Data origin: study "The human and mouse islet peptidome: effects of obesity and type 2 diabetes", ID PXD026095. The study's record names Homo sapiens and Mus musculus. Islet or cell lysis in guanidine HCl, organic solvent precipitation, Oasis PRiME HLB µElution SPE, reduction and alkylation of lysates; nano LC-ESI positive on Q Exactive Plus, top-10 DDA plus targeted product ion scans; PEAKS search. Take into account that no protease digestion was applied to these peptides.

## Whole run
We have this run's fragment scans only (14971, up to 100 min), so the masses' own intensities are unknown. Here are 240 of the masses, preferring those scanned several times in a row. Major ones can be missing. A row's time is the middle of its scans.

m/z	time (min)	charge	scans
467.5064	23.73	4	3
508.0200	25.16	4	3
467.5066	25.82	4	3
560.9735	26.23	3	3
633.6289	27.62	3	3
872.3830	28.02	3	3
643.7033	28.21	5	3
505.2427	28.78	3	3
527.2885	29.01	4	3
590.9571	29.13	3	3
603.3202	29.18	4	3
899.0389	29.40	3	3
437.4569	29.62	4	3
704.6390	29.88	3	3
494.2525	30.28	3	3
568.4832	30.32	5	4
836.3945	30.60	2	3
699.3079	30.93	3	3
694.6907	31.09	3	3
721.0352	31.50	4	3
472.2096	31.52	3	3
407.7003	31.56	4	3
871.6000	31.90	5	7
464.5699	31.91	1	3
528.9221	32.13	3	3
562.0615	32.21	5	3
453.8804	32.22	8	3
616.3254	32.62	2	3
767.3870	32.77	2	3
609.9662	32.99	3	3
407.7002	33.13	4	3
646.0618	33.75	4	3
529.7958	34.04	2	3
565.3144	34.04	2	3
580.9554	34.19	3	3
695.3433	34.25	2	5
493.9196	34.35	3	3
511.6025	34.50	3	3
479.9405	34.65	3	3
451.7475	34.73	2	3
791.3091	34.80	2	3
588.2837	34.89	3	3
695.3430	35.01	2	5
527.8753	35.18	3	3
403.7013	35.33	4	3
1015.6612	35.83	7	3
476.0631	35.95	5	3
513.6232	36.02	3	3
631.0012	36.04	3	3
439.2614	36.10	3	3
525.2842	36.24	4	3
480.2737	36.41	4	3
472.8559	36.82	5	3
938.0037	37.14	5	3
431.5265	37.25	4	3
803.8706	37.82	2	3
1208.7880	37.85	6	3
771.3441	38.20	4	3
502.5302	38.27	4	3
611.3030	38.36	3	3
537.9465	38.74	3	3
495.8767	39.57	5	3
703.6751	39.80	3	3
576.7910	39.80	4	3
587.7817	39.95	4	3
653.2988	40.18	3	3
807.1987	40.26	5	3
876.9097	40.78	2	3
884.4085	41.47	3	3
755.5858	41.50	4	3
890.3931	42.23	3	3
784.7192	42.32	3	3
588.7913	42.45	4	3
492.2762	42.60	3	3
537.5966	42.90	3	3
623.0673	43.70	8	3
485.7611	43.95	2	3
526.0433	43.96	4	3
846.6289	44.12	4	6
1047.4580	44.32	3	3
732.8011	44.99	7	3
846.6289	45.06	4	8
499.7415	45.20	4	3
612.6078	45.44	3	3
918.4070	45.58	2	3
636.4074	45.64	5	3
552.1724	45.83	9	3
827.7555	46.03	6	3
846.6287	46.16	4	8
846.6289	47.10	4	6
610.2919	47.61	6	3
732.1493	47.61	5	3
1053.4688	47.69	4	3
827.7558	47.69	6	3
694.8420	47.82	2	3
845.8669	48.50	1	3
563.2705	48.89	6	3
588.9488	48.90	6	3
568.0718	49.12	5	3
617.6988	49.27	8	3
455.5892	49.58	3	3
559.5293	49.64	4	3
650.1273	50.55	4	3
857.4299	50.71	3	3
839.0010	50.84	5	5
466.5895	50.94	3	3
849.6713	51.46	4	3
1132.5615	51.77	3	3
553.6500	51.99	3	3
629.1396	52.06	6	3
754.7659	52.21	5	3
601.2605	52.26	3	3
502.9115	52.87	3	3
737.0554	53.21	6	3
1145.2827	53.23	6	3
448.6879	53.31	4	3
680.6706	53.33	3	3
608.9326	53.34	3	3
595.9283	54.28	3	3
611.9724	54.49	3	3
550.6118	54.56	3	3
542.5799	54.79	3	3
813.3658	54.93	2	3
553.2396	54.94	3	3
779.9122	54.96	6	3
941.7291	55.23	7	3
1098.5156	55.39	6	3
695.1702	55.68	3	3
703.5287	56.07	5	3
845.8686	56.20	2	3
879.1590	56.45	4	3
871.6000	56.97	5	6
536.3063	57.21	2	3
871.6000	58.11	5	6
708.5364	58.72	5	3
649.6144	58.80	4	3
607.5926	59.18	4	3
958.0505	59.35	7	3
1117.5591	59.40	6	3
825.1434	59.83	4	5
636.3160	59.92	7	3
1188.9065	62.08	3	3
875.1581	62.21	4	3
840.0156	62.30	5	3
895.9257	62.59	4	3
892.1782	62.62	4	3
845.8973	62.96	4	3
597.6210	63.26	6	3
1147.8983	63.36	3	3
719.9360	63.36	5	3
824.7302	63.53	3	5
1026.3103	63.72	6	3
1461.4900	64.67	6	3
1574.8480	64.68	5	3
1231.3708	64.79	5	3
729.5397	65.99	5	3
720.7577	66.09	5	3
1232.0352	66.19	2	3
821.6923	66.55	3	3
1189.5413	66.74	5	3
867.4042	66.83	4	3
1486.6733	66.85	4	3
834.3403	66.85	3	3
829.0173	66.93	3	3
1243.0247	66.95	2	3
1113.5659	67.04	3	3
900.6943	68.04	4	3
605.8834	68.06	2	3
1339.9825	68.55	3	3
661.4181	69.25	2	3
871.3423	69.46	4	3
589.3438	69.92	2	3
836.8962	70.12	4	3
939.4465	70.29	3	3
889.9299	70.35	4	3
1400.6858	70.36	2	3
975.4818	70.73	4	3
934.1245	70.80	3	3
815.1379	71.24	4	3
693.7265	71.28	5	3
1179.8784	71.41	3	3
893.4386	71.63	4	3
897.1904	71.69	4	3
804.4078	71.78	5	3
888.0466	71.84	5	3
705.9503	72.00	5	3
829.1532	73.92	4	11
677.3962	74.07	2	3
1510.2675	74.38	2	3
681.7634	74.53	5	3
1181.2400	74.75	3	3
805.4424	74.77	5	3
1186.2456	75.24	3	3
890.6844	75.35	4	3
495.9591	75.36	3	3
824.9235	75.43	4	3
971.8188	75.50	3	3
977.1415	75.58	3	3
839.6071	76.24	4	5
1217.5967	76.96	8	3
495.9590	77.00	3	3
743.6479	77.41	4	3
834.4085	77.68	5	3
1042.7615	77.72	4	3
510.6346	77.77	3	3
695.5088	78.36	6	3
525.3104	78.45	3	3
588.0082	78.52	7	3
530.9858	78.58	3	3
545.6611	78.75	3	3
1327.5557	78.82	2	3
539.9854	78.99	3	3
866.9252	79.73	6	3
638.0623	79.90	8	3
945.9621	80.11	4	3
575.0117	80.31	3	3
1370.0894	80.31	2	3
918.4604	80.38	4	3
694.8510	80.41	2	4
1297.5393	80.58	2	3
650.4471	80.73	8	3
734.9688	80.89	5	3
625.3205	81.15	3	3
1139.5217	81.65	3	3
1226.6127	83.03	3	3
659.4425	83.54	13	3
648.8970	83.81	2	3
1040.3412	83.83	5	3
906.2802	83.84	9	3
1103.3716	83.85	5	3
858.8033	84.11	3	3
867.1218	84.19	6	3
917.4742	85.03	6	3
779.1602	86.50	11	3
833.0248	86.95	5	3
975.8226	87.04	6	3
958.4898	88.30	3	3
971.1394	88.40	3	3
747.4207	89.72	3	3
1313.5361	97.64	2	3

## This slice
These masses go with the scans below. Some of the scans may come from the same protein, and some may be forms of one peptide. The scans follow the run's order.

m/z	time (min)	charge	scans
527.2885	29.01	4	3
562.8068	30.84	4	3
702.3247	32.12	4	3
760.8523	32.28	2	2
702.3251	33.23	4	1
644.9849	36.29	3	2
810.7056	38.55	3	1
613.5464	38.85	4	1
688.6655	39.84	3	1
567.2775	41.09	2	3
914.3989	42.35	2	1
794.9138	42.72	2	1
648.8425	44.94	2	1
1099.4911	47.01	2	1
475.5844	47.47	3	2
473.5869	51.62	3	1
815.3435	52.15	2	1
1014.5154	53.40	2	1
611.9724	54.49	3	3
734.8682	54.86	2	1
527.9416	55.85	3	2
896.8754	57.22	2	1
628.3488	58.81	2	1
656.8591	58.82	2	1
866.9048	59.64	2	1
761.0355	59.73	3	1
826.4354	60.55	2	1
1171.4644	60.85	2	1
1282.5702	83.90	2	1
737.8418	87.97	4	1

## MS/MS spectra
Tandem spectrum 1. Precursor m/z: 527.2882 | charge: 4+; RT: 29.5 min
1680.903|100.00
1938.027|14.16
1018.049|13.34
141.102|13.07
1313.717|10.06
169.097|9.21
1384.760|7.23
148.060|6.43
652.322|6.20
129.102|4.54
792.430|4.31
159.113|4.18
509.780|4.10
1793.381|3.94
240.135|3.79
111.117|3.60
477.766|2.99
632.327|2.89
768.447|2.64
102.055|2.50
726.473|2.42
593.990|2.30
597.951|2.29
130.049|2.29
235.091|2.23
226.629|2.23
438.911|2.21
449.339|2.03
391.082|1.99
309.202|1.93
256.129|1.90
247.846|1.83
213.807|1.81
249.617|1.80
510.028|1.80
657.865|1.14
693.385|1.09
Matches:
1. APASVPAQAPKRTQAPTKASE	secure
Source protein: Large ribosomal subunit protein eL29 (RPL29, P47914, Homo sapiens)
Interpreted peaks: {"148.060": "y1+", "235.091": "y2+", "632.327": "y6+", "1313.717": "y12+", "1384.760": "y13+", "792.430": "y15++", "1680.903": "y16+", "593.990": "y17+++", "1938.027": "y19+", "1018.049": "y20++", "169.097": "b2+", "240.135": "b3+", "509.780": "b11++", "130.049": "y1-H2O+", "693.385": "b14-H2O++", "141.102": "a2+", "256.129": "int. PAS", "102.055": "Imm-E"}

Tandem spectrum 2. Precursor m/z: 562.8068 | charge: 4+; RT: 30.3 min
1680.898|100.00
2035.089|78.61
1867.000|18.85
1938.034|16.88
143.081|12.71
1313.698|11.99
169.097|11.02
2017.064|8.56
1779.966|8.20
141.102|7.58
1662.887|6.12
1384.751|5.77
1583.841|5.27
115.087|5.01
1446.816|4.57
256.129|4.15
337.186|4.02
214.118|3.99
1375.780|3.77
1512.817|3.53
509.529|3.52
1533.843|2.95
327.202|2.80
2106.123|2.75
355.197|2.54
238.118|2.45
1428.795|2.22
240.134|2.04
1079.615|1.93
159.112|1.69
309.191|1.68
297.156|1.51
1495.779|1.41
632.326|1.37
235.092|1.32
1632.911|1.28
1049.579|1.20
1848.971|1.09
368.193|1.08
Compared with scan 1, this peptide measures about 142.07 Da heavier. Shared peaks include scan 1's y2+, y6+, y13+, y16+ and y19+.
Matches:
1. AAAPASVPAQAPKRTQAPTKASE	secure
Source protein: Large ribosomal subunit protein eL29 (RPL29, P47914, Homo sapiens)
Interpreted peaks: {"235.092": "y2+", "632.326": "y6+", "1384.751": "y13+", "1512.817": "y14+", "1583.841": "y15+", "1680.898": "y16+", "1779.966": "y17+", "1867.000": "y18+", "1938.034": "y19+", "2035.089": "y20+", "509.529": "y20++++", "2106.123": "y21+", "143.081": "b2+", "214.118": "b3+", "1495.779": "y14-NH3+", "1662.887": "y16-H2O+", "2017.064": "y20-H2O+", "115.087": "a2+", "141.102": "int. AP-CO", "169.097": "int. AP", "238.118": "int. PAS-H2O", "240.134": "int. AAP", "256.129": "int. PAS", "297.156": "int. PAQ", "309.191": "int. PTK-H2O", "327.202": "int. PTK", "355.197": "int. PASV", "368.193": "int. PAQA"}

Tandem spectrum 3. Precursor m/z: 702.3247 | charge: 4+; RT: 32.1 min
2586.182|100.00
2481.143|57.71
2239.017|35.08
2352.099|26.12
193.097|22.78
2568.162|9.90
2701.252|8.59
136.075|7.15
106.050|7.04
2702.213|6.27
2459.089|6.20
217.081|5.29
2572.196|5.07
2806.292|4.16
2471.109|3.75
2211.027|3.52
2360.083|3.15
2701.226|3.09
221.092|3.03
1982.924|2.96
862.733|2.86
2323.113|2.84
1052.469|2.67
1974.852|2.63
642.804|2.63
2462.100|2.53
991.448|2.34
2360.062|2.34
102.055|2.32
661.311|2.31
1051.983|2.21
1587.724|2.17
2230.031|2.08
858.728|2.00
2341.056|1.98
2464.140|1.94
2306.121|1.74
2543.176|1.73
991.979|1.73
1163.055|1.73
Matches:
1. GYPEEKKEEEGSANRRPEDQELES	probable
Source protein: Chromogranin-A (CHGA, P10645, Homo sapiens)
Interpreted peaks: {"106.050": "y1+", "1587.724": "y14+", "1974.852": "y17+", "1051.983": "y18++", "2360.083": "y20+", "2586.182": "y22+", "862.733": "y22+++", "221.092": "b2+", "2459.089": "b21+", "2572.196": "b22+", "2701.226": "b23+", "217.081": "y2-H2O+", "2471.109": "y21-H2O+", "2568.162": "y22-H2O+", "193.097": "a2+", "102.055": "Imm-E", "136.075": "Imm-Y", "2702.213": "b23+ iso1"}

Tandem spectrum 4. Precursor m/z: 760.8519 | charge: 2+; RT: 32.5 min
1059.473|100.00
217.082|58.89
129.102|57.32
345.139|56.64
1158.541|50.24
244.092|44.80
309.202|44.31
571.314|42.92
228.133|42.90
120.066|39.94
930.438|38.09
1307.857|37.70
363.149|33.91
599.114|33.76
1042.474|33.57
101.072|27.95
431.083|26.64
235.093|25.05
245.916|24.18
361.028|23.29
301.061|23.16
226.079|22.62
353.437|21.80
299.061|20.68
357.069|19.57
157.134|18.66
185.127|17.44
Matches:
1. ALKEETEEEVQDT	secure
Source protein: Cystic fibrosis transmembrane conductance regulator (CFTR, P13569, Homo sapiens)
Interpreted peaks: {"120.066": "y1+", "235.093": "y2+", "363.149": "y3+", "185.127": "b2+", "571.314": "b5+", "930.438": "b8+", "1059.473": "b9+", "1158.541": "b10+", "217.082": "y2-H2O+", "345.139": "y3-H2O+", "1042.474": "b9-NH3+", "157.134": "a2+", "228.133": "int. VQ", "244.092": "int. QD", "101.072": "Imm-Q"}

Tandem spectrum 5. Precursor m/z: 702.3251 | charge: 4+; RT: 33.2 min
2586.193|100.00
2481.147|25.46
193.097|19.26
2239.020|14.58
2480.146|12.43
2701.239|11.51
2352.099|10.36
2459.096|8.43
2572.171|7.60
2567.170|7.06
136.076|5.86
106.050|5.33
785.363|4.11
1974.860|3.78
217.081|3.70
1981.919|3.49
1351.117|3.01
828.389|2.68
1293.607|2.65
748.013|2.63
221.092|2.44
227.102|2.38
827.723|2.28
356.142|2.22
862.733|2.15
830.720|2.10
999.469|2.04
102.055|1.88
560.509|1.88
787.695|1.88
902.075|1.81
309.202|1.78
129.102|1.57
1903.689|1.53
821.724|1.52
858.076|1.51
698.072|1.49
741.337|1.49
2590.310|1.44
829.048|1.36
The same precursor as scan 3. Recurring here: that scan's b2+, b21+, b22+, b23+, y1+, y17+, y22+ and y22+++.
Matches:
1. GYPEEKKEEEGSANRRPEDQELES	uncertain
Source protein: Chromogranin-A (CHGA, P10645, Homo sapiens), if the peptide is right
Interpreted peaks: {"106.050": "y1+", "1974.860": "y17+", "2586.193": "y22+", "1293.607": "y22++", "862.733": "y22+++", "221.092": "b2+", "2459.096": "b21+", "2572.171": "b22+", "858.076": "b22+++", "2701.239": "b23+", "1351.117": "b23++", "217.081": "y2-H2O+", "785.363": "y14-H2O++", "193.097": "a2+", "698.072": "p-NH3++++", "227.102": "int. PE", "356.142": "int. PEE", "102.055": "Imm-E", "136.076": "Imm-Y"}

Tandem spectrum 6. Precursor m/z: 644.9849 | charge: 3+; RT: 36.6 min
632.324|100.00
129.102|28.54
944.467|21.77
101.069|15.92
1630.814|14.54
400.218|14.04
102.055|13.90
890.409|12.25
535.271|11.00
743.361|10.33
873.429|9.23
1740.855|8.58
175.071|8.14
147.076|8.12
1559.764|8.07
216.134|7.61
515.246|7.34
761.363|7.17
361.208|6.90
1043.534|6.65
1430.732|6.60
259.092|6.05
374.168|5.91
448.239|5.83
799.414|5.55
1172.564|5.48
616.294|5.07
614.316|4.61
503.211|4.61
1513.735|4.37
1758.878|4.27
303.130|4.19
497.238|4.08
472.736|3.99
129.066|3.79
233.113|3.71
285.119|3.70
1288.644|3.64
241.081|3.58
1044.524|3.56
Matches:
1. SSQAELKEAVEEPSSKDV	secure
Source protein: Chromogranin-A (CHGA, P10645, Homo sapiens)
Interpreted peaks: {"233.113": "y2+", "361.208": "y3+", "448.239": "y4+", "535.271": "y5+", "632.324": "y6+", "761.363": "y7+", "890.409": "y8+", "1430.732": "y13+", "1559.764": "y14+", "1630.814": "y15+", "1758.878": "y16+", "175.071": "b2+", "303.130": "b3+", "374.168": "b4+", "503.211": "b5+", "616.294": "b6+", "873.429": "b8+", "944.467": "b9+", "472.736": "b9++", "1043.534": "b10+", "743.361": "b14++", "614.316": "y6-H2O+", "1740.855": "y16-H2O+", "285.119": "b3-H2O+", "147.076": "a2+", "216.134": "int. SK", "241.081": "int. EE-H2O", "259.092": "int. EE", "400.218": "int. PSSK", "515.246": "int. PSSKD", "102.055": "Imm-E"}

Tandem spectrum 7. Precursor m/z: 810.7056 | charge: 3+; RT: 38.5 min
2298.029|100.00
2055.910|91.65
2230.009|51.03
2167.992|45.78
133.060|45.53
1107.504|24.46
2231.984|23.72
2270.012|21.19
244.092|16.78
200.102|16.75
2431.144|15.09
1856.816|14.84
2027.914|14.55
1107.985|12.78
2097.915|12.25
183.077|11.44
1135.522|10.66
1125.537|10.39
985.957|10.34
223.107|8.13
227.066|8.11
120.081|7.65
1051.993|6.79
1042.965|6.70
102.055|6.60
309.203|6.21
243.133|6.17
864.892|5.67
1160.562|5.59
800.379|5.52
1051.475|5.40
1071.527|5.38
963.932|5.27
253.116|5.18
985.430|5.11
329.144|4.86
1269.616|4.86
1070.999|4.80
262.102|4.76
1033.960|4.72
Matches:
1. AQEEAEAEERRLQEQEELEN	probable
Source protein: Neurosecretory protein VGF (VGF, O15240, Homo sapiens)
Interpreted peaks: {"133.060": "y1+", "262.102": "y2+", "1051.475": "y17++", "200.102": "b2+", "329.144": "b3+", "963.932": "b16++", "2055.910": "b17+", "2298.029": "b19+", "244.092": "y2-H2O+", "1269.616": "y10-H2O+", "1042.965": "y17-NH3++", "183.077": "b2-NH3+", "2027.914": "a17+", "243.133": "int. EL", "102.055": "Imm-E"}

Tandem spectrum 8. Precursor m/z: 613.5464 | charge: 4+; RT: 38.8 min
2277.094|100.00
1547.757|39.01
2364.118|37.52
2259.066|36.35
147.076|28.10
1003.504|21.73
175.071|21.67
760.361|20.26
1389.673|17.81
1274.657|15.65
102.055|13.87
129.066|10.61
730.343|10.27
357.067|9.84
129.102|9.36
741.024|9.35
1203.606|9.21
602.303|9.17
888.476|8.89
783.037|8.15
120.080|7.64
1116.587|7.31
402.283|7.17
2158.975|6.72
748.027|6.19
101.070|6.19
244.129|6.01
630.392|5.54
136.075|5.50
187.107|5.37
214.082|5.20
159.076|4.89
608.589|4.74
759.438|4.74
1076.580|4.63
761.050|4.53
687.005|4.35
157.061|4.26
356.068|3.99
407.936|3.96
Matches:
1. SSGSSRDVQGTDASLDEELDRVK	secure
Source protein: Stomatin-like protein 2, mitochondrial (STOML2, Q9UJZ1, Homo sapiens)
Interpreted peaks: {"402.283": "y3+", "630.392": "y5+", "759.438": "y6+", "888.476": "y7+", "1003.504": "y8+", "1116.587": "y9+", "1203.606": "y10+", "1274.657": "y11+", "1389.673": "y12+", "1547.757": "y14+", "2277.094": "y21+", "2364.118": "y22+", "175.071": "b2+", "129.102": "y1-H2O+", "2259.066": "y21-H2O+", "157.061": "b2-H2O+", "214.082": "b3-H2O+", "147.076": "a2+", "159.076": "int. GT", "101.070": "Imm-Q", "102.055": "Imm-E"}

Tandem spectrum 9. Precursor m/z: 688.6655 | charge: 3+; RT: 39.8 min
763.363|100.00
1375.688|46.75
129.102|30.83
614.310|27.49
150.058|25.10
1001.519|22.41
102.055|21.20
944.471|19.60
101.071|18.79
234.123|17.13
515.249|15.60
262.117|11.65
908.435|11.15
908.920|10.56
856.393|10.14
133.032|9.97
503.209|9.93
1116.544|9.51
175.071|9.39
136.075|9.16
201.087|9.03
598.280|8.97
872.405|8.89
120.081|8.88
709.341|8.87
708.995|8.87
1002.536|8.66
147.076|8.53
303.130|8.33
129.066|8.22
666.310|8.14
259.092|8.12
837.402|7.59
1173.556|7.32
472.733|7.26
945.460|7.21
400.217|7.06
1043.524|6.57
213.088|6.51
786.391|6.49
Against scan 6, this peptide measures about 131.04 Da heavier. Shared peaks include that scan's b2+, b3+, b5+, b9+ and b9++. Moved by the same mass: scan 6's y5+ to 666.310 (y6+ here), y6+ to 763.363 (y7+ here).
Matches:
1. SSQAELKEAVEEPSSKDVM	secure
Source protein: Chromogranin-A (CHGA, P10645, Homo sapiens)
Interpreted peaks: {"150.058": "y1+", "666.310": "y6+", "763.363": "y7+", "945.460": "y17++", "175.071": "b2+", "303.130": "b3+", "503.209": "b5+", "944.471": "b9+", "472.733": "b9++", "908.435": "b17++", "837.402": "y15-NH3++", "598.280": "b6-H2O+", "147.076": "a2+", "201.087": "int. AE", "259.092": "int. EE", "400.217": "int. PSSK", "515.249": "int. PSSKD", "614.310": "int. PSSKDV", "101.071": "Imm-Q", "102.055": "Imm-E"}

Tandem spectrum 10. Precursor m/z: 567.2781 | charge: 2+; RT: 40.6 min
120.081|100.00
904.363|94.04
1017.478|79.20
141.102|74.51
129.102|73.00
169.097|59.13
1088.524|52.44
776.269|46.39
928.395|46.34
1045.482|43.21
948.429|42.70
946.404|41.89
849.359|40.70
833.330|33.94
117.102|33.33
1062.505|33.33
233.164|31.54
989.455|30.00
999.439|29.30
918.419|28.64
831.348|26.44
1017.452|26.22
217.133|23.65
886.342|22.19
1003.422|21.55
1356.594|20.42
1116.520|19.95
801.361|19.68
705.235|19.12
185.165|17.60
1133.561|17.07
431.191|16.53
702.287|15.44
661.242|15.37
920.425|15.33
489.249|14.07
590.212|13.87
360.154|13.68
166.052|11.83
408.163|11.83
Matches:
1. APFDDDDKIV-[Amidated]	probable
Source protein: Serine protease 1 (PRSS1, P07477, Homo sapiens) (or a close relative)
Interpreted peaks: {"117.102": "y1+", "1062.505": "y9+", "169.097": "b2+", "431.191": "b4+", "661.242": "b6+", "776.269": "b7+", "904.363": "b8+", "1017.452": "b9+", "801.361": "y7-NH3+", "948.429": "y8-NH3+", "1045.482": "y9-NH3+", "886.342": "b8-H2O+", "999.439": "b9-H2O+", "141.102": "a2+", "989.455": "a9+", "360.154": "int. PFD", "705.235": "int. PFDDDD", "120.081": "Imm-F"}

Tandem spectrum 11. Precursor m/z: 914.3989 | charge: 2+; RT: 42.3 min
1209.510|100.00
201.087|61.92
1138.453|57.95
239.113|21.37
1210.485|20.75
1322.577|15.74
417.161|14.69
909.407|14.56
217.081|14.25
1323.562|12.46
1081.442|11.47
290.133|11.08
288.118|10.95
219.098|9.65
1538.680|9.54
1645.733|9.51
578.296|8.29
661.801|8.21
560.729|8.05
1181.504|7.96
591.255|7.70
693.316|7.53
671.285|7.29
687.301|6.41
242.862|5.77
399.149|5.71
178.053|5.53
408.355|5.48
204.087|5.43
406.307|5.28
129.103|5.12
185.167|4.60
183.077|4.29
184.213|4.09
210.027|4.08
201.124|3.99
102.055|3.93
Matches:
1. THPELDTDGDGALSEAEA	secure
Source protein: Glucosidase 2 subunit beta (PRKCSH, P14314, Homo sapiens)
Interpreted peaks: {"219.098": "y2+", "290.133": "y3+", "239.113": "b2+", "578.296": "b5+", "693.316": "b6+", "909.407": "b8+", "1081.442": "b10+", "1138.453": "b11+", "1209.510": "b12+", "1322.577": "b13+", "661.801": "b13++", "1538.680": "b15+", "201.087": "y2-H2O+", "560.729": "b11-H2O++", "1181.504": "a12+", "201.124": "int. LS", "217.081": "int. DT", "288.118": "int. SEA", "417.161": "int. SEAE", "671.285": "int. PELDTD", "102.055": "Imm-E"}

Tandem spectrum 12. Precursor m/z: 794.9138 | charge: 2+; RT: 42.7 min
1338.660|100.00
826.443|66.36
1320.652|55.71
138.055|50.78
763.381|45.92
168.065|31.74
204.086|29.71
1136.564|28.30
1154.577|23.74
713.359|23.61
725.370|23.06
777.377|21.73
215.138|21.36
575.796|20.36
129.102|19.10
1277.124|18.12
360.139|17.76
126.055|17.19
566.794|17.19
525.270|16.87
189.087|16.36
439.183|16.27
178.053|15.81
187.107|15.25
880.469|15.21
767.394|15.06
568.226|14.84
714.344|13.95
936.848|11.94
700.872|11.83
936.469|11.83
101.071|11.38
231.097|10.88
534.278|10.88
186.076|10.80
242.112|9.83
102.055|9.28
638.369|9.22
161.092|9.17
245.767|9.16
Matches:
1. TSPGRVDLPGSSTTLT	probable
Source protein: Sorbin and SH3 domain-containing protein 2 (SORBS2, O94875, Homo sapiens)
Interpreted peaks: {"763.381": "y8+", "700.872": "y14++", "189.087": "b2+", "713.359": "b7+", "826.443": "b8+", "534.278": "b11++", "1154.577": "b12+", "102.055": "y1-H2O+", "215.138": "y2-H2O+", "525.270": "b11-H2O++", "1136.564": "b12-H2O+", "1338.660": "b14-H2O+", "161.092": "a2+", "242.112": "int. SPG"}

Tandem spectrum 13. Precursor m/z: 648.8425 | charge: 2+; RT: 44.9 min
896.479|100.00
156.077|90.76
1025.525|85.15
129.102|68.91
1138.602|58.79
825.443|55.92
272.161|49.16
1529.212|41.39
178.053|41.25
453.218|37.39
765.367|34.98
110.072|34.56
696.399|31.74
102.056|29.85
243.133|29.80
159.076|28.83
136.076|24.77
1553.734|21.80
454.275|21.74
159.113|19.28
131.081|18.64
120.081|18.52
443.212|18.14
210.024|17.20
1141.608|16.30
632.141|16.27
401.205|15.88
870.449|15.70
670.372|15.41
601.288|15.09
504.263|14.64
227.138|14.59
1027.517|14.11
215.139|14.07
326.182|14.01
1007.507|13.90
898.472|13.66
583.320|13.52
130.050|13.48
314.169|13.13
Matches:
1. SAIEAELEKVAH	secure
Source protein: Chromogranin-A (CHGA, P10645, Homo sapiens)
Interpreted peaks: {"156.077": "y1+", "326.182": "y3+", "454.275": "y4+", "583.320": "y5+", "696.399": "y6+", "825.443": "y7+", "896.479": "y8+", "1025.525": "y9+", "1138.602": "y10+", "159.076": "b2+", "272.161": "b3+", "401.205": "b4+", "601.288": "b6+", "1141.608": "b11+", "1007.507": "y9-H2O+", "504.263": "y9-H2O++", "131.081": "a2+", "215.139": "int. IE-CO", "243.133": "int. IE", "314.169": "int. AIE", "443.212": "int. IEAE", "102.056": "Imm-E", "110.072": "Imm-H"}

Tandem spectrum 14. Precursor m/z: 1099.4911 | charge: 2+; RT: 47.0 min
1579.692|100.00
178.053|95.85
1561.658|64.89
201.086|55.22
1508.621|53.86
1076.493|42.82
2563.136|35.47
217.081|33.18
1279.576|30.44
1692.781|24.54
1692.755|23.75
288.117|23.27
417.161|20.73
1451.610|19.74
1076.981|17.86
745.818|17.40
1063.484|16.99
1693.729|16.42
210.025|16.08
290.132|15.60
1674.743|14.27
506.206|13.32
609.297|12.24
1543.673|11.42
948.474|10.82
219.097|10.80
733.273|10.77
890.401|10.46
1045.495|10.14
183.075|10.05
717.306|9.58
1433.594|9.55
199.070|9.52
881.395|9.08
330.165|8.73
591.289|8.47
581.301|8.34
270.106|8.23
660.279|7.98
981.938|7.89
Relative to scan 11, the neutral mass is about 370.18 Da heavier. Recurring here: scan 11's y2+ and y3+. Moved by the same mass: that scan's b2+ to 609.297 (b5+ here), b5+ to 948.474 (b8+ here), b8+ to 1279.576 (b11+ here), b10+ to 1451.610 (b13+ here), b11+ to 1508.621 (b14+ here).
Matches:
1. ELQTHPELDTDGDGALSEAEA	secure
Source protein: Glucosidase 2 subunit beta (PRKCSH, P14314, Homo sapiens)
Interpreted peaks: {"219.097": "y2+", "290.132": "y3+", "506.206": "y5+", "609.297": "b5+", "948.474": "b8+", "1279.576": "b11+", "1451.610": "b13+", "1508.621": "b14+", "1579.692": "b15+", "1692.781": "b16+", "890.401": "b17++", "201.086": "y2-H2O+", "591.289": "b5-H2O+", "1045.495": "b9-H2O+", "660.279": "b12-NH3++", "1433.594": "b13-H2O+", "717.306": "b13-H2O++", "745.818": "b14-H2O++", "1561.658": "b15-H2O+", "1674.743": "b16-H2O+", "881.395": "b17-H2O++", "981.938": "b19-NH3++", "581.301": "a5+", "199.070": "int. DT-H2O", "217.081": "int. DT", "270.106": "int. SEA-H2O", "288.117": "int. SEA", "330.165": "int. LDT", "417.161": "int. SEAE"}

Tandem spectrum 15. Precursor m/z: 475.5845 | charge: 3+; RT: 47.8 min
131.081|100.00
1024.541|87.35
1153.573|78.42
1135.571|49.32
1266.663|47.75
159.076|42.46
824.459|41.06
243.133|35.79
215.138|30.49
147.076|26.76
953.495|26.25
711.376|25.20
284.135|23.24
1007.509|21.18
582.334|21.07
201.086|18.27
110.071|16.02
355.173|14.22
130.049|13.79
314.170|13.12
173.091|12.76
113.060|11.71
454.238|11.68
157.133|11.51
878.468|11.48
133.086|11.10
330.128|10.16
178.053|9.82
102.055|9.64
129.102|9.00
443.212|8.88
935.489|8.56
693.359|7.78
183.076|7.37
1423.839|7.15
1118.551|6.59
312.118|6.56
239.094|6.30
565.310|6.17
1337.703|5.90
Relative to scan 13, this peptide measures about 128.06 Da heavier. The peaks in common include that scan's b2+. Shifted by that mass: scan 13's y1+ to 284.135 (y2+ here), y3+ to 454.238 (y4+ here), y4+ to 582.334 (y5+ here), y5+ to 711.376 (y6+ here), y6+ to 824.459 (y7+ here).
Matches:
1. SAIEAELEKVAHQ	secure
Source protein: Chromogranin-A (CHGA, P10645, Homo sapiens)
Interpreted peaks: {"147.076": "y1+", "284.135": "y2+", "355.173": "y3+", "454.238": "y4+", "582.334": "y5+", "711.376": "y6+", "824.459": "y7+", "953.495": "y8+", "1024.541": "y9+", "1153.573": "y10+", "1266.663": "y11+", "1337.703": "y12+", "159.076": "b2+", "130.049": "y1-NH3+", "565.310": "y5-NH3+", "935.489": "y8-H2O+", "1007.509": "y9-NH3+", "1135.571": "y10-H2O+", "131.081": "a2+", "173.091": "int. EA-CO", "183.076": "int. EA-H2O", "201.086": "int. EA", "215.138": "int. IE-CO", "243.133": "int. IE", "312.118": "int. EAE-H2O", "314.170": "int. AIE", "330.128": "int. EAE", "443.212": "int. IEAE", "102.055": "Imm-E", "110.071": "Imm-H"}

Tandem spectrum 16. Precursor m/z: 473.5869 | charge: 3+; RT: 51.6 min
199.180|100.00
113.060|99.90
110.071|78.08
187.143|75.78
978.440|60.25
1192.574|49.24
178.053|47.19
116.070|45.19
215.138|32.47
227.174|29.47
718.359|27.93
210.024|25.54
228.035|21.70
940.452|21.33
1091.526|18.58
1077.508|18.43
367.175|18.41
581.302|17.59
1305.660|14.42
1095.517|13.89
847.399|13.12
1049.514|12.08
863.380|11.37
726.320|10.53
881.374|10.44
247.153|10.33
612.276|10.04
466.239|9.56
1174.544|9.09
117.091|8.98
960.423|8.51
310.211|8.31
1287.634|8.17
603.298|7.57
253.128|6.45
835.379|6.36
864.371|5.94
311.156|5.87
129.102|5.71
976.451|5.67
Matches:
1. LLTIMEHTLNHP	secure
Source protein: Carboxypeptidase A1 (CPA1, P15085, Homo sapiens)
Interpreted peaks: {"116.070": "y1+", "253.128": "y2+", "367.175": "y3+", "581.302": "y5+", "718.359": "y6+", "847.399": "y7+", "978.440": "y8+", "1091.526": "y9+", "1192.574": "y10+", "1305.660": "y11+", "227.174": "b2+", "960.423": "y8-H2O+", "1287.634": "y11-H2O+", "310.211": "b3-H2O+", "199.180": "a2+", "187.143": "int. LT-CO", "215.138": "int. LT", "466.239": "int. HTLN", "110.071": "Imm-H"}

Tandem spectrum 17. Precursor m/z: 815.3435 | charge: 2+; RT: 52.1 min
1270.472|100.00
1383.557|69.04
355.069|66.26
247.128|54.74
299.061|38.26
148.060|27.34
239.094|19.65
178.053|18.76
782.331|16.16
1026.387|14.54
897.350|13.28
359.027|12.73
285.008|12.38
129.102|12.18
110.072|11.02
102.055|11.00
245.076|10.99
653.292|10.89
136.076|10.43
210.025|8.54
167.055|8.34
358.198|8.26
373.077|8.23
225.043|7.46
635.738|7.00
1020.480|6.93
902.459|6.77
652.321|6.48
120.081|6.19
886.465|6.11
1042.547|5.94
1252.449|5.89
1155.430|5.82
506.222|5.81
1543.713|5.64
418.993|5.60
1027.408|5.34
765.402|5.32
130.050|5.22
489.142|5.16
Matches:
1. KFDDFEDEEDIVE	secure
Source protein: PAT complex subunit CCDC47 (CCDC47, Q96A33, Homo sapiens)
Interpreted peaks: {"148.060": "y1+", "247.128": "y2+", "506.222": "b4+", "653.292": "b5+", "782.331": "b6+", "897.350": "b7+", "1026.387": "b8+", "1155.430": "b9+", "1270.472": "b10+", "635.738": "b10++", "1383.557": "b11+", "130.050": "y1-H2O+", "1252.449": "b10-H2O+", "245.076": "int. ED", "489.142": "int. DEED", "102.055": "Imm-E", "120.081": "Imm-F"}

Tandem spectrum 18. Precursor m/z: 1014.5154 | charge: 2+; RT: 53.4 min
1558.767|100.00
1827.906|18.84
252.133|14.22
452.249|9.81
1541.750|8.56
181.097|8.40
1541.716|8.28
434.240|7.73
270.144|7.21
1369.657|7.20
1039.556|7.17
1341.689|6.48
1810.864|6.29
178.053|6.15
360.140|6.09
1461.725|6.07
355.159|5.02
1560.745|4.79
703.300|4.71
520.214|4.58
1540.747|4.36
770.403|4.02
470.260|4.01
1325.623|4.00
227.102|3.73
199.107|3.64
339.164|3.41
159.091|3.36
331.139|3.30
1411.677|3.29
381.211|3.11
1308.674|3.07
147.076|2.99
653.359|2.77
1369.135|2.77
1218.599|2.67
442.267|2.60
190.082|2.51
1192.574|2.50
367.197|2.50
Matches:
1. SLPTAPPATGTKC[Carbamidomethyl]LISGWGN	probable
Source protein: Serine protease 1 (PRSS1, P07477, Homo sapiens)
Interpreted peaks: {"190.082": "y2+", "520.214": "y5+", "1192.574": "y11+", "1461.725": "y14+", "1558.767": "y15+", "1827.906": "y18+", "470.260": "b5+", "1540.747": "y15-H2O+", "1541.750": "y15-NH3+", "1810.864": "y18-NH3+", "381.211": "b4-H2O+", "452.249": "b5-H2O+", "442.267": "a5+", "181.097": "int. PT-H2O", "199.107": "int. PT", "252.133": "int. PTA-H2O", "270.144": "int. PTA", "331.139": "int. SGW", "367.197": "int. PTAP", "159.091": "Imm-W"}

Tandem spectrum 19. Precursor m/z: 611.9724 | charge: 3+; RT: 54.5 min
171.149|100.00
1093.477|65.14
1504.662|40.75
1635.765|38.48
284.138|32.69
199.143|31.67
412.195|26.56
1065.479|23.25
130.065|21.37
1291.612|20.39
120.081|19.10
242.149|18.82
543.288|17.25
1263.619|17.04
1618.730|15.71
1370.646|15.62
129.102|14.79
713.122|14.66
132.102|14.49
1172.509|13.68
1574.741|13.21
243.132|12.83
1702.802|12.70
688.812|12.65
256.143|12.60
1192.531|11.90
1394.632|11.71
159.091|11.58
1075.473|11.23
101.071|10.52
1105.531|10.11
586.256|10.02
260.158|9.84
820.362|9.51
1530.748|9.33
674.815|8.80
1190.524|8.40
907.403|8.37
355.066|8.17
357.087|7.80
Matches:
1. VVGGEDARPHSWPWQI	probable
Source protein: Chymotrypsin-C (CTRC, Q99895, Homo sapiens)
Interpreted peaks: {"132.102": "y1+", "260.158": "y2+", "543.288": "y4+", "1635.765": "y14+", "199.143": "b2+", "1105.531": "b11+", "1291.612": "b12+", "1574.741": "b14+", "1702.802": "b15+", "242.149": "y2-H2O+", "243.132": "y2-NH3+", "1618.730": "y14-NH3+", "1370.646": "b13-H2O+", "171.149": "a2+", "1263.619": "a12+", "256.143": "int. WP-CO", "284.138": "int. WP", "412.195": "int. PWQ", "101.071": "Imm-Q", "159.091": "Imm-W"}

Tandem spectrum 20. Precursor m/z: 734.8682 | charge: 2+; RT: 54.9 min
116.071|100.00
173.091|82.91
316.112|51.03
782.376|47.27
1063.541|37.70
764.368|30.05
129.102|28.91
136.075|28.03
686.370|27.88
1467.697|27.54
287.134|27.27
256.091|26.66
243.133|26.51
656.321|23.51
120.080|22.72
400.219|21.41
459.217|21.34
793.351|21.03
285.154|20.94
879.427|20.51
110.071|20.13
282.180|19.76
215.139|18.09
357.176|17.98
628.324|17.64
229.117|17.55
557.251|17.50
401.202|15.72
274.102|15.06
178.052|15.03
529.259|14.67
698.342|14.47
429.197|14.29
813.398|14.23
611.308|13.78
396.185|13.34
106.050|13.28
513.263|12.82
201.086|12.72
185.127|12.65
Matches:
1. AEDLQVGQVELGGGP	secure
Source protein: Insulin (INS, P01308, Homo sapiens)
Interpreted peaks: {"116.071": "y1+", "173.091": "y2+", "287.134": "y4+", "400.219": "y5+", "529.259": "y6+", "628.324": "y7+", "813.398": "y9+", "201.086": "b2+", "316.112": "b3+", "429.197": "b4+", "557.251": "b5+", "656.321": "b6+", "401.202": "a4+", "285.154": "int. QVG", "357.176": "int. DLQ"}

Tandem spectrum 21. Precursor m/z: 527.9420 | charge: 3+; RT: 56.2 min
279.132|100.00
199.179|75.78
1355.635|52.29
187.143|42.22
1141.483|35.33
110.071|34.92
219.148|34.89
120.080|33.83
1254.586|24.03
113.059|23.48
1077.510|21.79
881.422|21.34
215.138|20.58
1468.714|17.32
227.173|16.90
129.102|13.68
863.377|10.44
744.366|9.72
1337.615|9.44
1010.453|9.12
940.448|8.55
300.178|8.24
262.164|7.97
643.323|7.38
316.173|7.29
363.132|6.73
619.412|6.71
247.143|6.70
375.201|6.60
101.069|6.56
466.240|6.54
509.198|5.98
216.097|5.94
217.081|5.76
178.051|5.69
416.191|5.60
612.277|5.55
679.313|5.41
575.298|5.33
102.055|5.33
Against scan 16, this peptide measures about 163.07 Da heavier. The peaks in common include scan 16's b2+. Shifted by that mass: scan 16's y1+ to 279.132 (y2+ here), y2+ to 416.191 (y3+ here), y5+ to 744.366 (y6+ here), y6+ to 881.422 (y7+ here), y7+ to 1010.453 (y8+ here).
Matches:
1. LLTIMEHTLNHPY	secure
Source protein: Carboxypeptidase A1 (CPA1, P15085, Homo sapiens)
Interpreted peaks: {"279.132": "y2+", "416.191": "y3+", "643.323": "y5+", "744.366": "y6+", "881.422": "y7+", "1010.453": "y8+", "1254.586": "y10+", "1355.635": "y11+", "1468.714": "y12+", "227.173": "b2+", "1337.615": "y11-H2O+", "575.298": "b10-NH3++", "199.179": "a2+", "187.143": "int. LT-CO", "215.138": "int. LT", "466.240": "int. HTLN", "102.055": "Imm-E", "110.071": "Imm-H"}

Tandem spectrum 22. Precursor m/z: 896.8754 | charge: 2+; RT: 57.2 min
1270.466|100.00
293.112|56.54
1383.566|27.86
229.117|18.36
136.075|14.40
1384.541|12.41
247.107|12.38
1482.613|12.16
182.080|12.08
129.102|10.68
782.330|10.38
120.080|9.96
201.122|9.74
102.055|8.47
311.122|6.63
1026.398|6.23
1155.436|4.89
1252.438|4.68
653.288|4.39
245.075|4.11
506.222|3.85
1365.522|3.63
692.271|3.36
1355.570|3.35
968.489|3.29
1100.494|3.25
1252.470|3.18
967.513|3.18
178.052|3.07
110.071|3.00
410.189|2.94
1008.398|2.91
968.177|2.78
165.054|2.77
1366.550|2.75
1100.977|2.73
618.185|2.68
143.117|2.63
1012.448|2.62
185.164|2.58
Compared with scan 17, this peptide measures about 163.06 Da heavier. The peaks in common include that scan's b4+, b5+, b6+, b8+, b9+ and b10+. Moved by the same mass: scan 17's y1+ to 311.122 (y2+ here), y2+ to 410.189 (y3+ here).
Matches:
1. KFDDFEDEEDIVEY	secure
Source protein: PAT complex subunit CCDC47 (CCDC47, Q96A33, Homo sapiens)
Interpreted peaks: {"182.080": "y1+", "311.122": "y2+", "410.189": "y3+", "506.222": "b4+", "653.288": "b5+", "782.330": "b6+", "1026.398": "b8+", "1155.436": "b9+", "1270.466": "b10+", "692.271": "b11++", "1482.613": "b12+", "293.112": "y2-H2O+", "1384.541": "y11-H2O+", "1008.398": "b8-H2O+", "1252.470": "b10-H2O+", "201.122": "int. DI-CO", "229.117": "int. DI", "245.075": "int. ED", "102.055": "Imm-E", "120.080": "Imm-F", "136.075": "Imm-Y"}

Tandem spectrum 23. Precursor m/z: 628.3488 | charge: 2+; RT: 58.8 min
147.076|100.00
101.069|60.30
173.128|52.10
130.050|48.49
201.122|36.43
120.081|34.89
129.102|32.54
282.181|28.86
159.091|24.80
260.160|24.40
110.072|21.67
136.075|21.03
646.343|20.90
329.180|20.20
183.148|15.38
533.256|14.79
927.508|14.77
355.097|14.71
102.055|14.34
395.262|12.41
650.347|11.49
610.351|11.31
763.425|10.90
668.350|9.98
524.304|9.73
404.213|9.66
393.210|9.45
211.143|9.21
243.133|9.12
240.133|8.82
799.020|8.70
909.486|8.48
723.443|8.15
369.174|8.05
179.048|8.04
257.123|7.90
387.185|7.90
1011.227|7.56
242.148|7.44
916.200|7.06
Matches:
1. SLQPLALEGSLQ	secure
Source protein: Insulin (INS, P01308, Homo sapiens)
Interpreted peaks: {"147.076": "y1+", "260.160": "y2+", "404.213": "y4+", "533.256": "y5+", "646.343": "y6+", "927.508": "y9+", "201.122": "b2+", "329.180": "b3+", "610.351": "b6+", "723.443": "b7+", "909.486": "b9+", "130.050": "y1-NH3+", "242.148": "y2-H2O+", "243.133": "y2-NH3+", "387.185": "y4-NH3+", "173.128": "a2+", "183.148": "int. PL-CO", "211.143": "int. PL", "282.181": "int. PLA", "395.262": "int. PLAL", "524.304": "int. PLALE", "101.069": "Imm-Q", "102.055": "Imm-E"}

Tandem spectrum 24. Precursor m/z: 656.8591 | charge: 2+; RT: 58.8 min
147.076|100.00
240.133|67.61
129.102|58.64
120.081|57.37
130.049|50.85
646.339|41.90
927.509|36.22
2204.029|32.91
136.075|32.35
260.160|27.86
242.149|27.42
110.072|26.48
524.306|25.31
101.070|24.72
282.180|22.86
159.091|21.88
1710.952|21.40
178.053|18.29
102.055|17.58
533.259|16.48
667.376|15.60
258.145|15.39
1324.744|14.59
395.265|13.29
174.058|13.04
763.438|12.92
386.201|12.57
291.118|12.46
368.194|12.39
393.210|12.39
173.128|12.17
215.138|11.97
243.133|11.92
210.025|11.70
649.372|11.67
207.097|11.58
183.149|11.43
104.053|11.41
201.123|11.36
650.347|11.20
Against scan 23, this peptide measures about 57.02 Da heavier. Shared peaks include scan 23's y1+, y2+, y5+, y6+ and y9+. Moved by the same mass: scan 23's b2+ to 258.145 (b3+ here), b3+ to 386.201 (b4+ here), b6+ to 667.376 (b7+ here).
Matches:
1. GSLQPLALEGSLQ	secure
Source protein: Insulin (INS, P01308, Homo sapiens)
Interpreted peaks: {"147.076": "y1+", "260.160": "y2+", "533.259": "y5+", "646.339": "y6+", "927.509": "y9+", "258.145": "b3+", "386.201": "b4+", "667.376": "b7+", "130.049": "y1-NH3+", "242.149": "y2-H2O+", "243.133": "y2-NH3+", "240.133": "b3-H2O+", "368.194": "b4-H2O+", "649.372": "b7-H2O+", "650.347": "b7-NH3+", "763.438": "b8-NH3+", "173.128": "int. SL-CO", "201.123": "int. SL", "282.180": "int. PLA", "395.265": "int. PLAL", "524.306": "int. PLALE", "101.070": "Imm-Q", "102.055": "Imm-E"}

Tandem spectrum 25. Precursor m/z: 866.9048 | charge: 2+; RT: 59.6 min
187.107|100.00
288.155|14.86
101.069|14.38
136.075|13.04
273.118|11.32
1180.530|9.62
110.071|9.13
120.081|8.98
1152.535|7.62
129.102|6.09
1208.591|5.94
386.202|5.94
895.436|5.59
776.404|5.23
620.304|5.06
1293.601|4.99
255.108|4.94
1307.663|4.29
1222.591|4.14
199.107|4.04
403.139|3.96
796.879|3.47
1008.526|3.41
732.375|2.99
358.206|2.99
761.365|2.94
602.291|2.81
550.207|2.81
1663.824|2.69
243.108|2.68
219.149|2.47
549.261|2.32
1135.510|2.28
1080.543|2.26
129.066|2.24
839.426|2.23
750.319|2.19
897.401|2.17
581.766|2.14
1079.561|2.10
Matches:
1. GSQIYALC[Carbamidomethyl]NQFYTPA	secure
Source protein: Occludin (OCLN, Q16625, Homo sapiens)
Interpreted peaks: {"187.107": "y2+", "288.155": "y3+", "273.118": "b3+", "386.202": "b4+", "549.261": "b5+", "620.304": "b6+", "1135.510": "b10+", "255.108": "b3-H2O+", "602.291": "b6-H2O+", "358.206": "a4+", "199.107": "int. TP", "243.108": "int. NQ", "403.139": "int. C[Carbamidomethyl]NQ", "550.207": "int. C[Carbamidomethyl]NQF", "101.069": "Imm-Q", "120.081": "Imm-F", "136.075": "Imm-Y"}

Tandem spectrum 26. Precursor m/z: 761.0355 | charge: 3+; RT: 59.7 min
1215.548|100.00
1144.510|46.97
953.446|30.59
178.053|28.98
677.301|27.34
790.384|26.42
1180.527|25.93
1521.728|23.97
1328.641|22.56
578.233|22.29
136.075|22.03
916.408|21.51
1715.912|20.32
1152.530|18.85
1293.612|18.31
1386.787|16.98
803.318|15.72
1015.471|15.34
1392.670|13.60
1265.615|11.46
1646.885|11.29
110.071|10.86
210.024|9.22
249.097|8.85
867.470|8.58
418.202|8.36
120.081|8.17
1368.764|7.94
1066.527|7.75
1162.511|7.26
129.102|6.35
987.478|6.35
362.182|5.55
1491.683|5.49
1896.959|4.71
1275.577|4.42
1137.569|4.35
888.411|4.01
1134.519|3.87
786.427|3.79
Matches:
1. [Gln->pyro-Glu]-QHLC[Carbamidomethyl]GSHLVEALYLVC[Carbamidomethyl]GERG	secure
Source protein: Insulin (INS, P01308, Homo sapiens) (or a close relative)
Interpreted peaks: {"418.202": "y4+", "578.233": "y5+", "677.301": "y6+", "790.384": "y7+", "953.446": "y8+", "1066.527": "y9+", "1137.569": "y10+", "249.097": "b2+", "362.182": "b3+", "803.318": "b7+", "916.408": "b8+", "1015.471": "b9+", "1144.510": "b10+", "1215.548": "b11+", "1328.641": "b12+", "1491.683": "b13+", "888.411": "a8+", "987.478": "a9+", "110.071": "Imm-H", "136.075": "Imm-Y"}

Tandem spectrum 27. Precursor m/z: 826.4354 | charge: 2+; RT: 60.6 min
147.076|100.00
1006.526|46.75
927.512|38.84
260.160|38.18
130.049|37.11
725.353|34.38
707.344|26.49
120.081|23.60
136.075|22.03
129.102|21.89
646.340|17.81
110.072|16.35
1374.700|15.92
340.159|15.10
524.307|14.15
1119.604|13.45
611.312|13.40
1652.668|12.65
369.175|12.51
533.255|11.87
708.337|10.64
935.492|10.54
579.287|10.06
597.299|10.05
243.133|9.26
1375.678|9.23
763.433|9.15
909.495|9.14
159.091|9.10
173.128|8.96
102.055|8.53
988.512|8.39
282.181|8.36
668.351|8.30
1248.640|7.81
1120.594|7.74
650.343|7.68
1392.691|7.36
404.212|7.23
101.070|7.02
Compared with scan 24, this peptide measures about 339.15 Da heavier. The peaks in common include scan 24's y1+, y2+, y5+, y6+ and y9+. Moved by the same mass: scan 24's b3+ to 597.299 (b8+ here), b4+ to 725.353 (b9+ here), b7+ to 1006.526 (b12+ here).
Matches:
1. GGPGAGSLQPLALEGSLQ	secure
Source protein: Insulin (INS, P01308, Homo sapiens)
Interpreted peaks: {"147.076": "y1+", "260.160": "y2+", "404.212": "y4+", "533.255": "y5+", "646.340": "y6+", "927.512": "y9+", "340.159": "b5+", "597.299": "b8+", "725.353": "b9+", "935.492": "b11+", "1006.526": "b12+", "1119.604": "b13+", "1248.640": "b14+", "1392.691": "b16+", "130.049": "y1-NH3+", "243.133": "y2-NH3+", "909.495": "y9-H2O+", "579.287": "b8-H2O+", "707.344": "b9-H2O+", "708.337": "b9-NH3+", "988.512": "b12-H2O+", "1374.700": "b16-H2O+", "1375.678": "b16-NH3+", "282.181": "int. PLA", "524.307": "int. PLALE", "101.070": "Imm-Q", "102.055": "Imm-E"}

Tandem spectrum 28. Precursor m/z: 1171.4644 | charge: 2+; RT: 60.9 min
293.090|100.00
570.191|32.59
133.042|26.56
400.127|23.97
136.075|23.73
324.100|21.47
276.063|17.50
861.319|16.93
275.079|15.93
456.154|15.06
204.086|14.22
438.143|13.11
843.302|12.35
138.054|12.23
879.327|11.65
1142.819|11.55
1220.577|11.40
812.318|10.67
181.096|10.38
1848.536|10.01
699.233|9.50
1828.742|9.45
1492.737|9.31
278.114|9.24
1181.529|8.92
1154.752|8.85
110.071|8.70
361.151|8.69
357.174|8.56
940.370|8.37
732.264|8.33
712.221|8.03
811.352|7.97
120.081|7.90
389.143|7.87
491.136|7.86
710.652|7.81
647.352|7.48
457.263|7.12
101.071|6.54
Matches:
1. EQC[Carbamidomethyl]C[Carbamidomethyl]TSIC[Carbamidomethyl]SLYQLENYC[Carbamidomethyl]N	probable
Source protein: Insulin (INS, P01308, Homo sapiens)
Interpreted peaks: {"293.090": "y2+", "456.154": "y3+", "570.191": "y4+", "699.233": "y5+", "812.318": "y6+", "940.370": "y7+", "879.327": "b7+", "275.079": "y2-H2O+", "276.063": "y2-NH3+", "438.143": "y3-H2O+", "400.127": "b3-H2O+", "861.319": "b7-H2O+", "324.100": "int. YC[Carbamidomethyl]", "357.174": "int. LEN", "361.151": "int. SIC[Carbamidomethyl]", "101.071": "Imm-Q", "133.042": "Imm-C(cam)", "136.075": "Imm-Y"}

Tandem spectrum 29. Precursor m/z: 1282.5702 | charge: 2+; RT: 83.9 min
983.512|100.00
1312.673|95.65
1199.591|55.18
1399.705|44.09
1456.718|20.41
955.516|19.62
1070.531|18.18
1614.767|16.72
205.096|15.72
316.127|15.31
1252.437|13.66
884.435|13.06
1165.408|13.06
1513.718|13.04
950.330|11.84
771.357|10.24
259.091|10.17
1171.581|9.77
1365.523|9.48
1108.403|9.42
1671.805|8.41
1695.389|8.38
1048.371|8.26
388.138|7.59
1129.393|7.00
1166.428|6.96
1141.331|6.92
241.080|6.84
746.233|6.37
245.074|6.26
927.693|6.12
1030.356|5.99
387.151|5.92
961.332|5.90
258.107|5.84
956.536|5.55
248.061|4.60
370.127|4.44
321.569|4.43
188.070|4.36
Matches:
1. [Acetyl]-SAGEVERLVSELSGGTGGDEEEEW	secure
Source protein: Pre-mRNA 3'-end-processing factor FIP1 (FIP1L1, Q6UN15, Homo sapiens)
Interpreted peaks: {"205.096": "y1+", "950.330": "y8+", "1108.403": "y10+", "1165.408": "y11+", "1252.437": "y12+", "1365.523": "y13+", "258.107": "b3+", "387.151": "b4+", "771.357": "b7+", "884.435": "b8+", "983.512": "b9+", "1070.531": "b10+", "1199.591": "b11+", "1312.673": "b12+", "1399.705": "b13+", "1456.718": "b14+", "1513.718": "b15+", "1614.767": "b16+", "1671.805": "b17+", "316.127": "y2-H2O+", "955.516": "a9+", "1171.581": "a11+", "241.080": "int. EE-H2O", "245.074": "int. DE", "259.091": "int. EE"}

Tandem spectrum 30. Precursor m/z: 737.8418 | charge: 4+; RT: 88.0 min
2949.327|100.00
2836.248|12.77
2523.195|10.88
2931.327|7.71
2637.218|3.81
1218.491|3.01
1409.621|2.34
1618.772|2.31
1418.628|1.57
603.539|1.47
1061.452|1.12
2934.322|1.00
Matches: no confident match

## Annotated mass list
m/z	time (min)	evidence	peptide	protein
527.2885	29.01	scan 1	APASVPAQAPKRTQAPTKASE	RPL29
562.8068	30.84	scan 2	AAAPASVPAQAPKRTQAPTKASE	RPL29
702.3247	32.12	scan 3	GYPEEKKEEEGSANRRPEDQELES	CHGA
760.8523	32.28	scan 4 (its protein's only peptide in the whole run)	ALKEETEEEVQDT	CFTR (rests on one peptide)
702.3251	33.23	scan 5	GYPEEKKEEEGSANRRPEDQELES (uncertain)	CHGA, if the peptide is right
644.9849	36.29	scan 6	SSQAELKEAVEEPSSKDV	CHGA
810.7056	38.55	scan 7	AQEEAEAEERRLQEQEELEN	VGF
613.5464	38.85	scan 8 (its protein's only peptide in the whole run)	SSGSSRDVQGTDASLDEELDRVK	STOML2 (rests on one peptide)
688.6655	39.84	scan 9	SSQAELKEAVEEPSSKDVM	CHGA
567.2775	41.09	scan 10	APFDDDDKIV-[Amidated]	PRSS1 (or a close relative)
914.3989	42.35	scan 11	THPELDTDGDGALSEAEA	PRKCSH
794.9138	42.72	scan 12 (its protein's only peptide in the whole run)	TSPGRVDLPGSSTTLT	SORBS2 (rests on one peptide)
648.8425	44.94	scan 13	SAIEAELEKVAH	CHGA
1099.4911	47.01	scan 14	ELQTHPELDTDGDGALSEAEA	PRKCSH
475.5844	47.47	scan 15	SAIEAELEKVAHQ	CHGA
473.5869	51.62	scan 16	LLTIMEHTLNHP	CPA1
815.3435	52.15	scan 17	KFDDFEDEEDIVE	CCDC47
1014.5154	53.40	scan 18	SLPTAPPATGTKC[Carbamidomethyl]LISGWGN	PRSS1
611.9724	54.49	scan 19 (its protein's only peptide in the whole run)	VVGGEDARPHSWPWQI	CTRC (rests on one peptide)
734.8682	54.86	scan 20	AEDLQVGQVELGGGP	INS
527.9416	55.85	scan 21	LLTIMEHTLNHPY	CPA1
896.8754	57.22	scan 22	KFDDFEDEEDIVEY	CCDC47
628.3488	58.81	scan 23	SLQPLALEGSLQ	INS
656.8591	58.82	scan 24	GSLQPLALEGSLQ	INS
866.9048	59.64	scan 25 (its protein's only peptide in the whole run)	GSQIYALC[Carbamidomethyl]NQFYTPA	OCLN (rests on one peptide)
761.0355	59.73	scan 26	[Gln->pyro-Glu]-QHLC[Carbamidomethyl]GSHLVEALYLVC[Carbamidomethyl]GERG	INS (or a close relative)
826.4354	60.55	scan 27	GGPGAGSLQPLALEGSLQ	INS
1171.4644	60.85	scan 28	EQC[Carbamidomethyl]C[Carbamidomethyl]TSIC[Carbamidomethyl]SLYQLENYC[Carbamidomethyl]N	INS
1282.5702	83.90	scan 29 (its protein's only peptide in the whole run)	[Acetyl]-SAGEVERLVSELSGGTGGDEEEEW	FIP1L1 (rests on one peptide)
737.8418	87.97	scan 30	unlabelled	-

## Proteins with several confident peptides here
- Scans 1 and 2: 2 peptides of Large ribosomal subunit protein eL29 (RPL29, P47914, Homo sapiens). These scans cover residues 137-159 of its 159 residues.
- Scans 3, 6, 9, 13 and 15: 5 peptides of Chromogranin-A (CHGA, P10645, Homo sapiens). These scans cover residues 112-130, 413-436 and 438-450 of its 457 residues. Scan 5 may belong here too.
- Scans 10 and 18: 2 peptides of Serine protease 1 (PRSS1, P07477, Homo sapiens). These scans cover residues 16-25 and 127-146 of its 247 residues. 1 of the peptides could also come from a close relative.
- Scans 11 and 14: 2 peptides of Glucosidase 2 subunit beta (PRKCSH, P14314, Homo sapiens). These scans cover residues 233-253 of its 528 residues.
- Scans 16 and 21: 2 peptides of Carboxypeptidase A1 (CPA1, P15085, Homo sapiens). These scans cover residues 407-419 of its 419 residues.
- Scans 17 and 22: 2 peptides of PAT complex subunit CCDC47 (CCDC47, Q96A33, Homo sapiens). These scans cover residues 21-34 of its 483 residues.
- Scans 20, 23, 24, 26, 27 and 28: 6 peptides of Insulin (INS, P01308, Homo sapiens). These scans cover residues 28-47, 58-87 and 93-110 of its 110 residues. 1 of the peptides could also come from a close relative.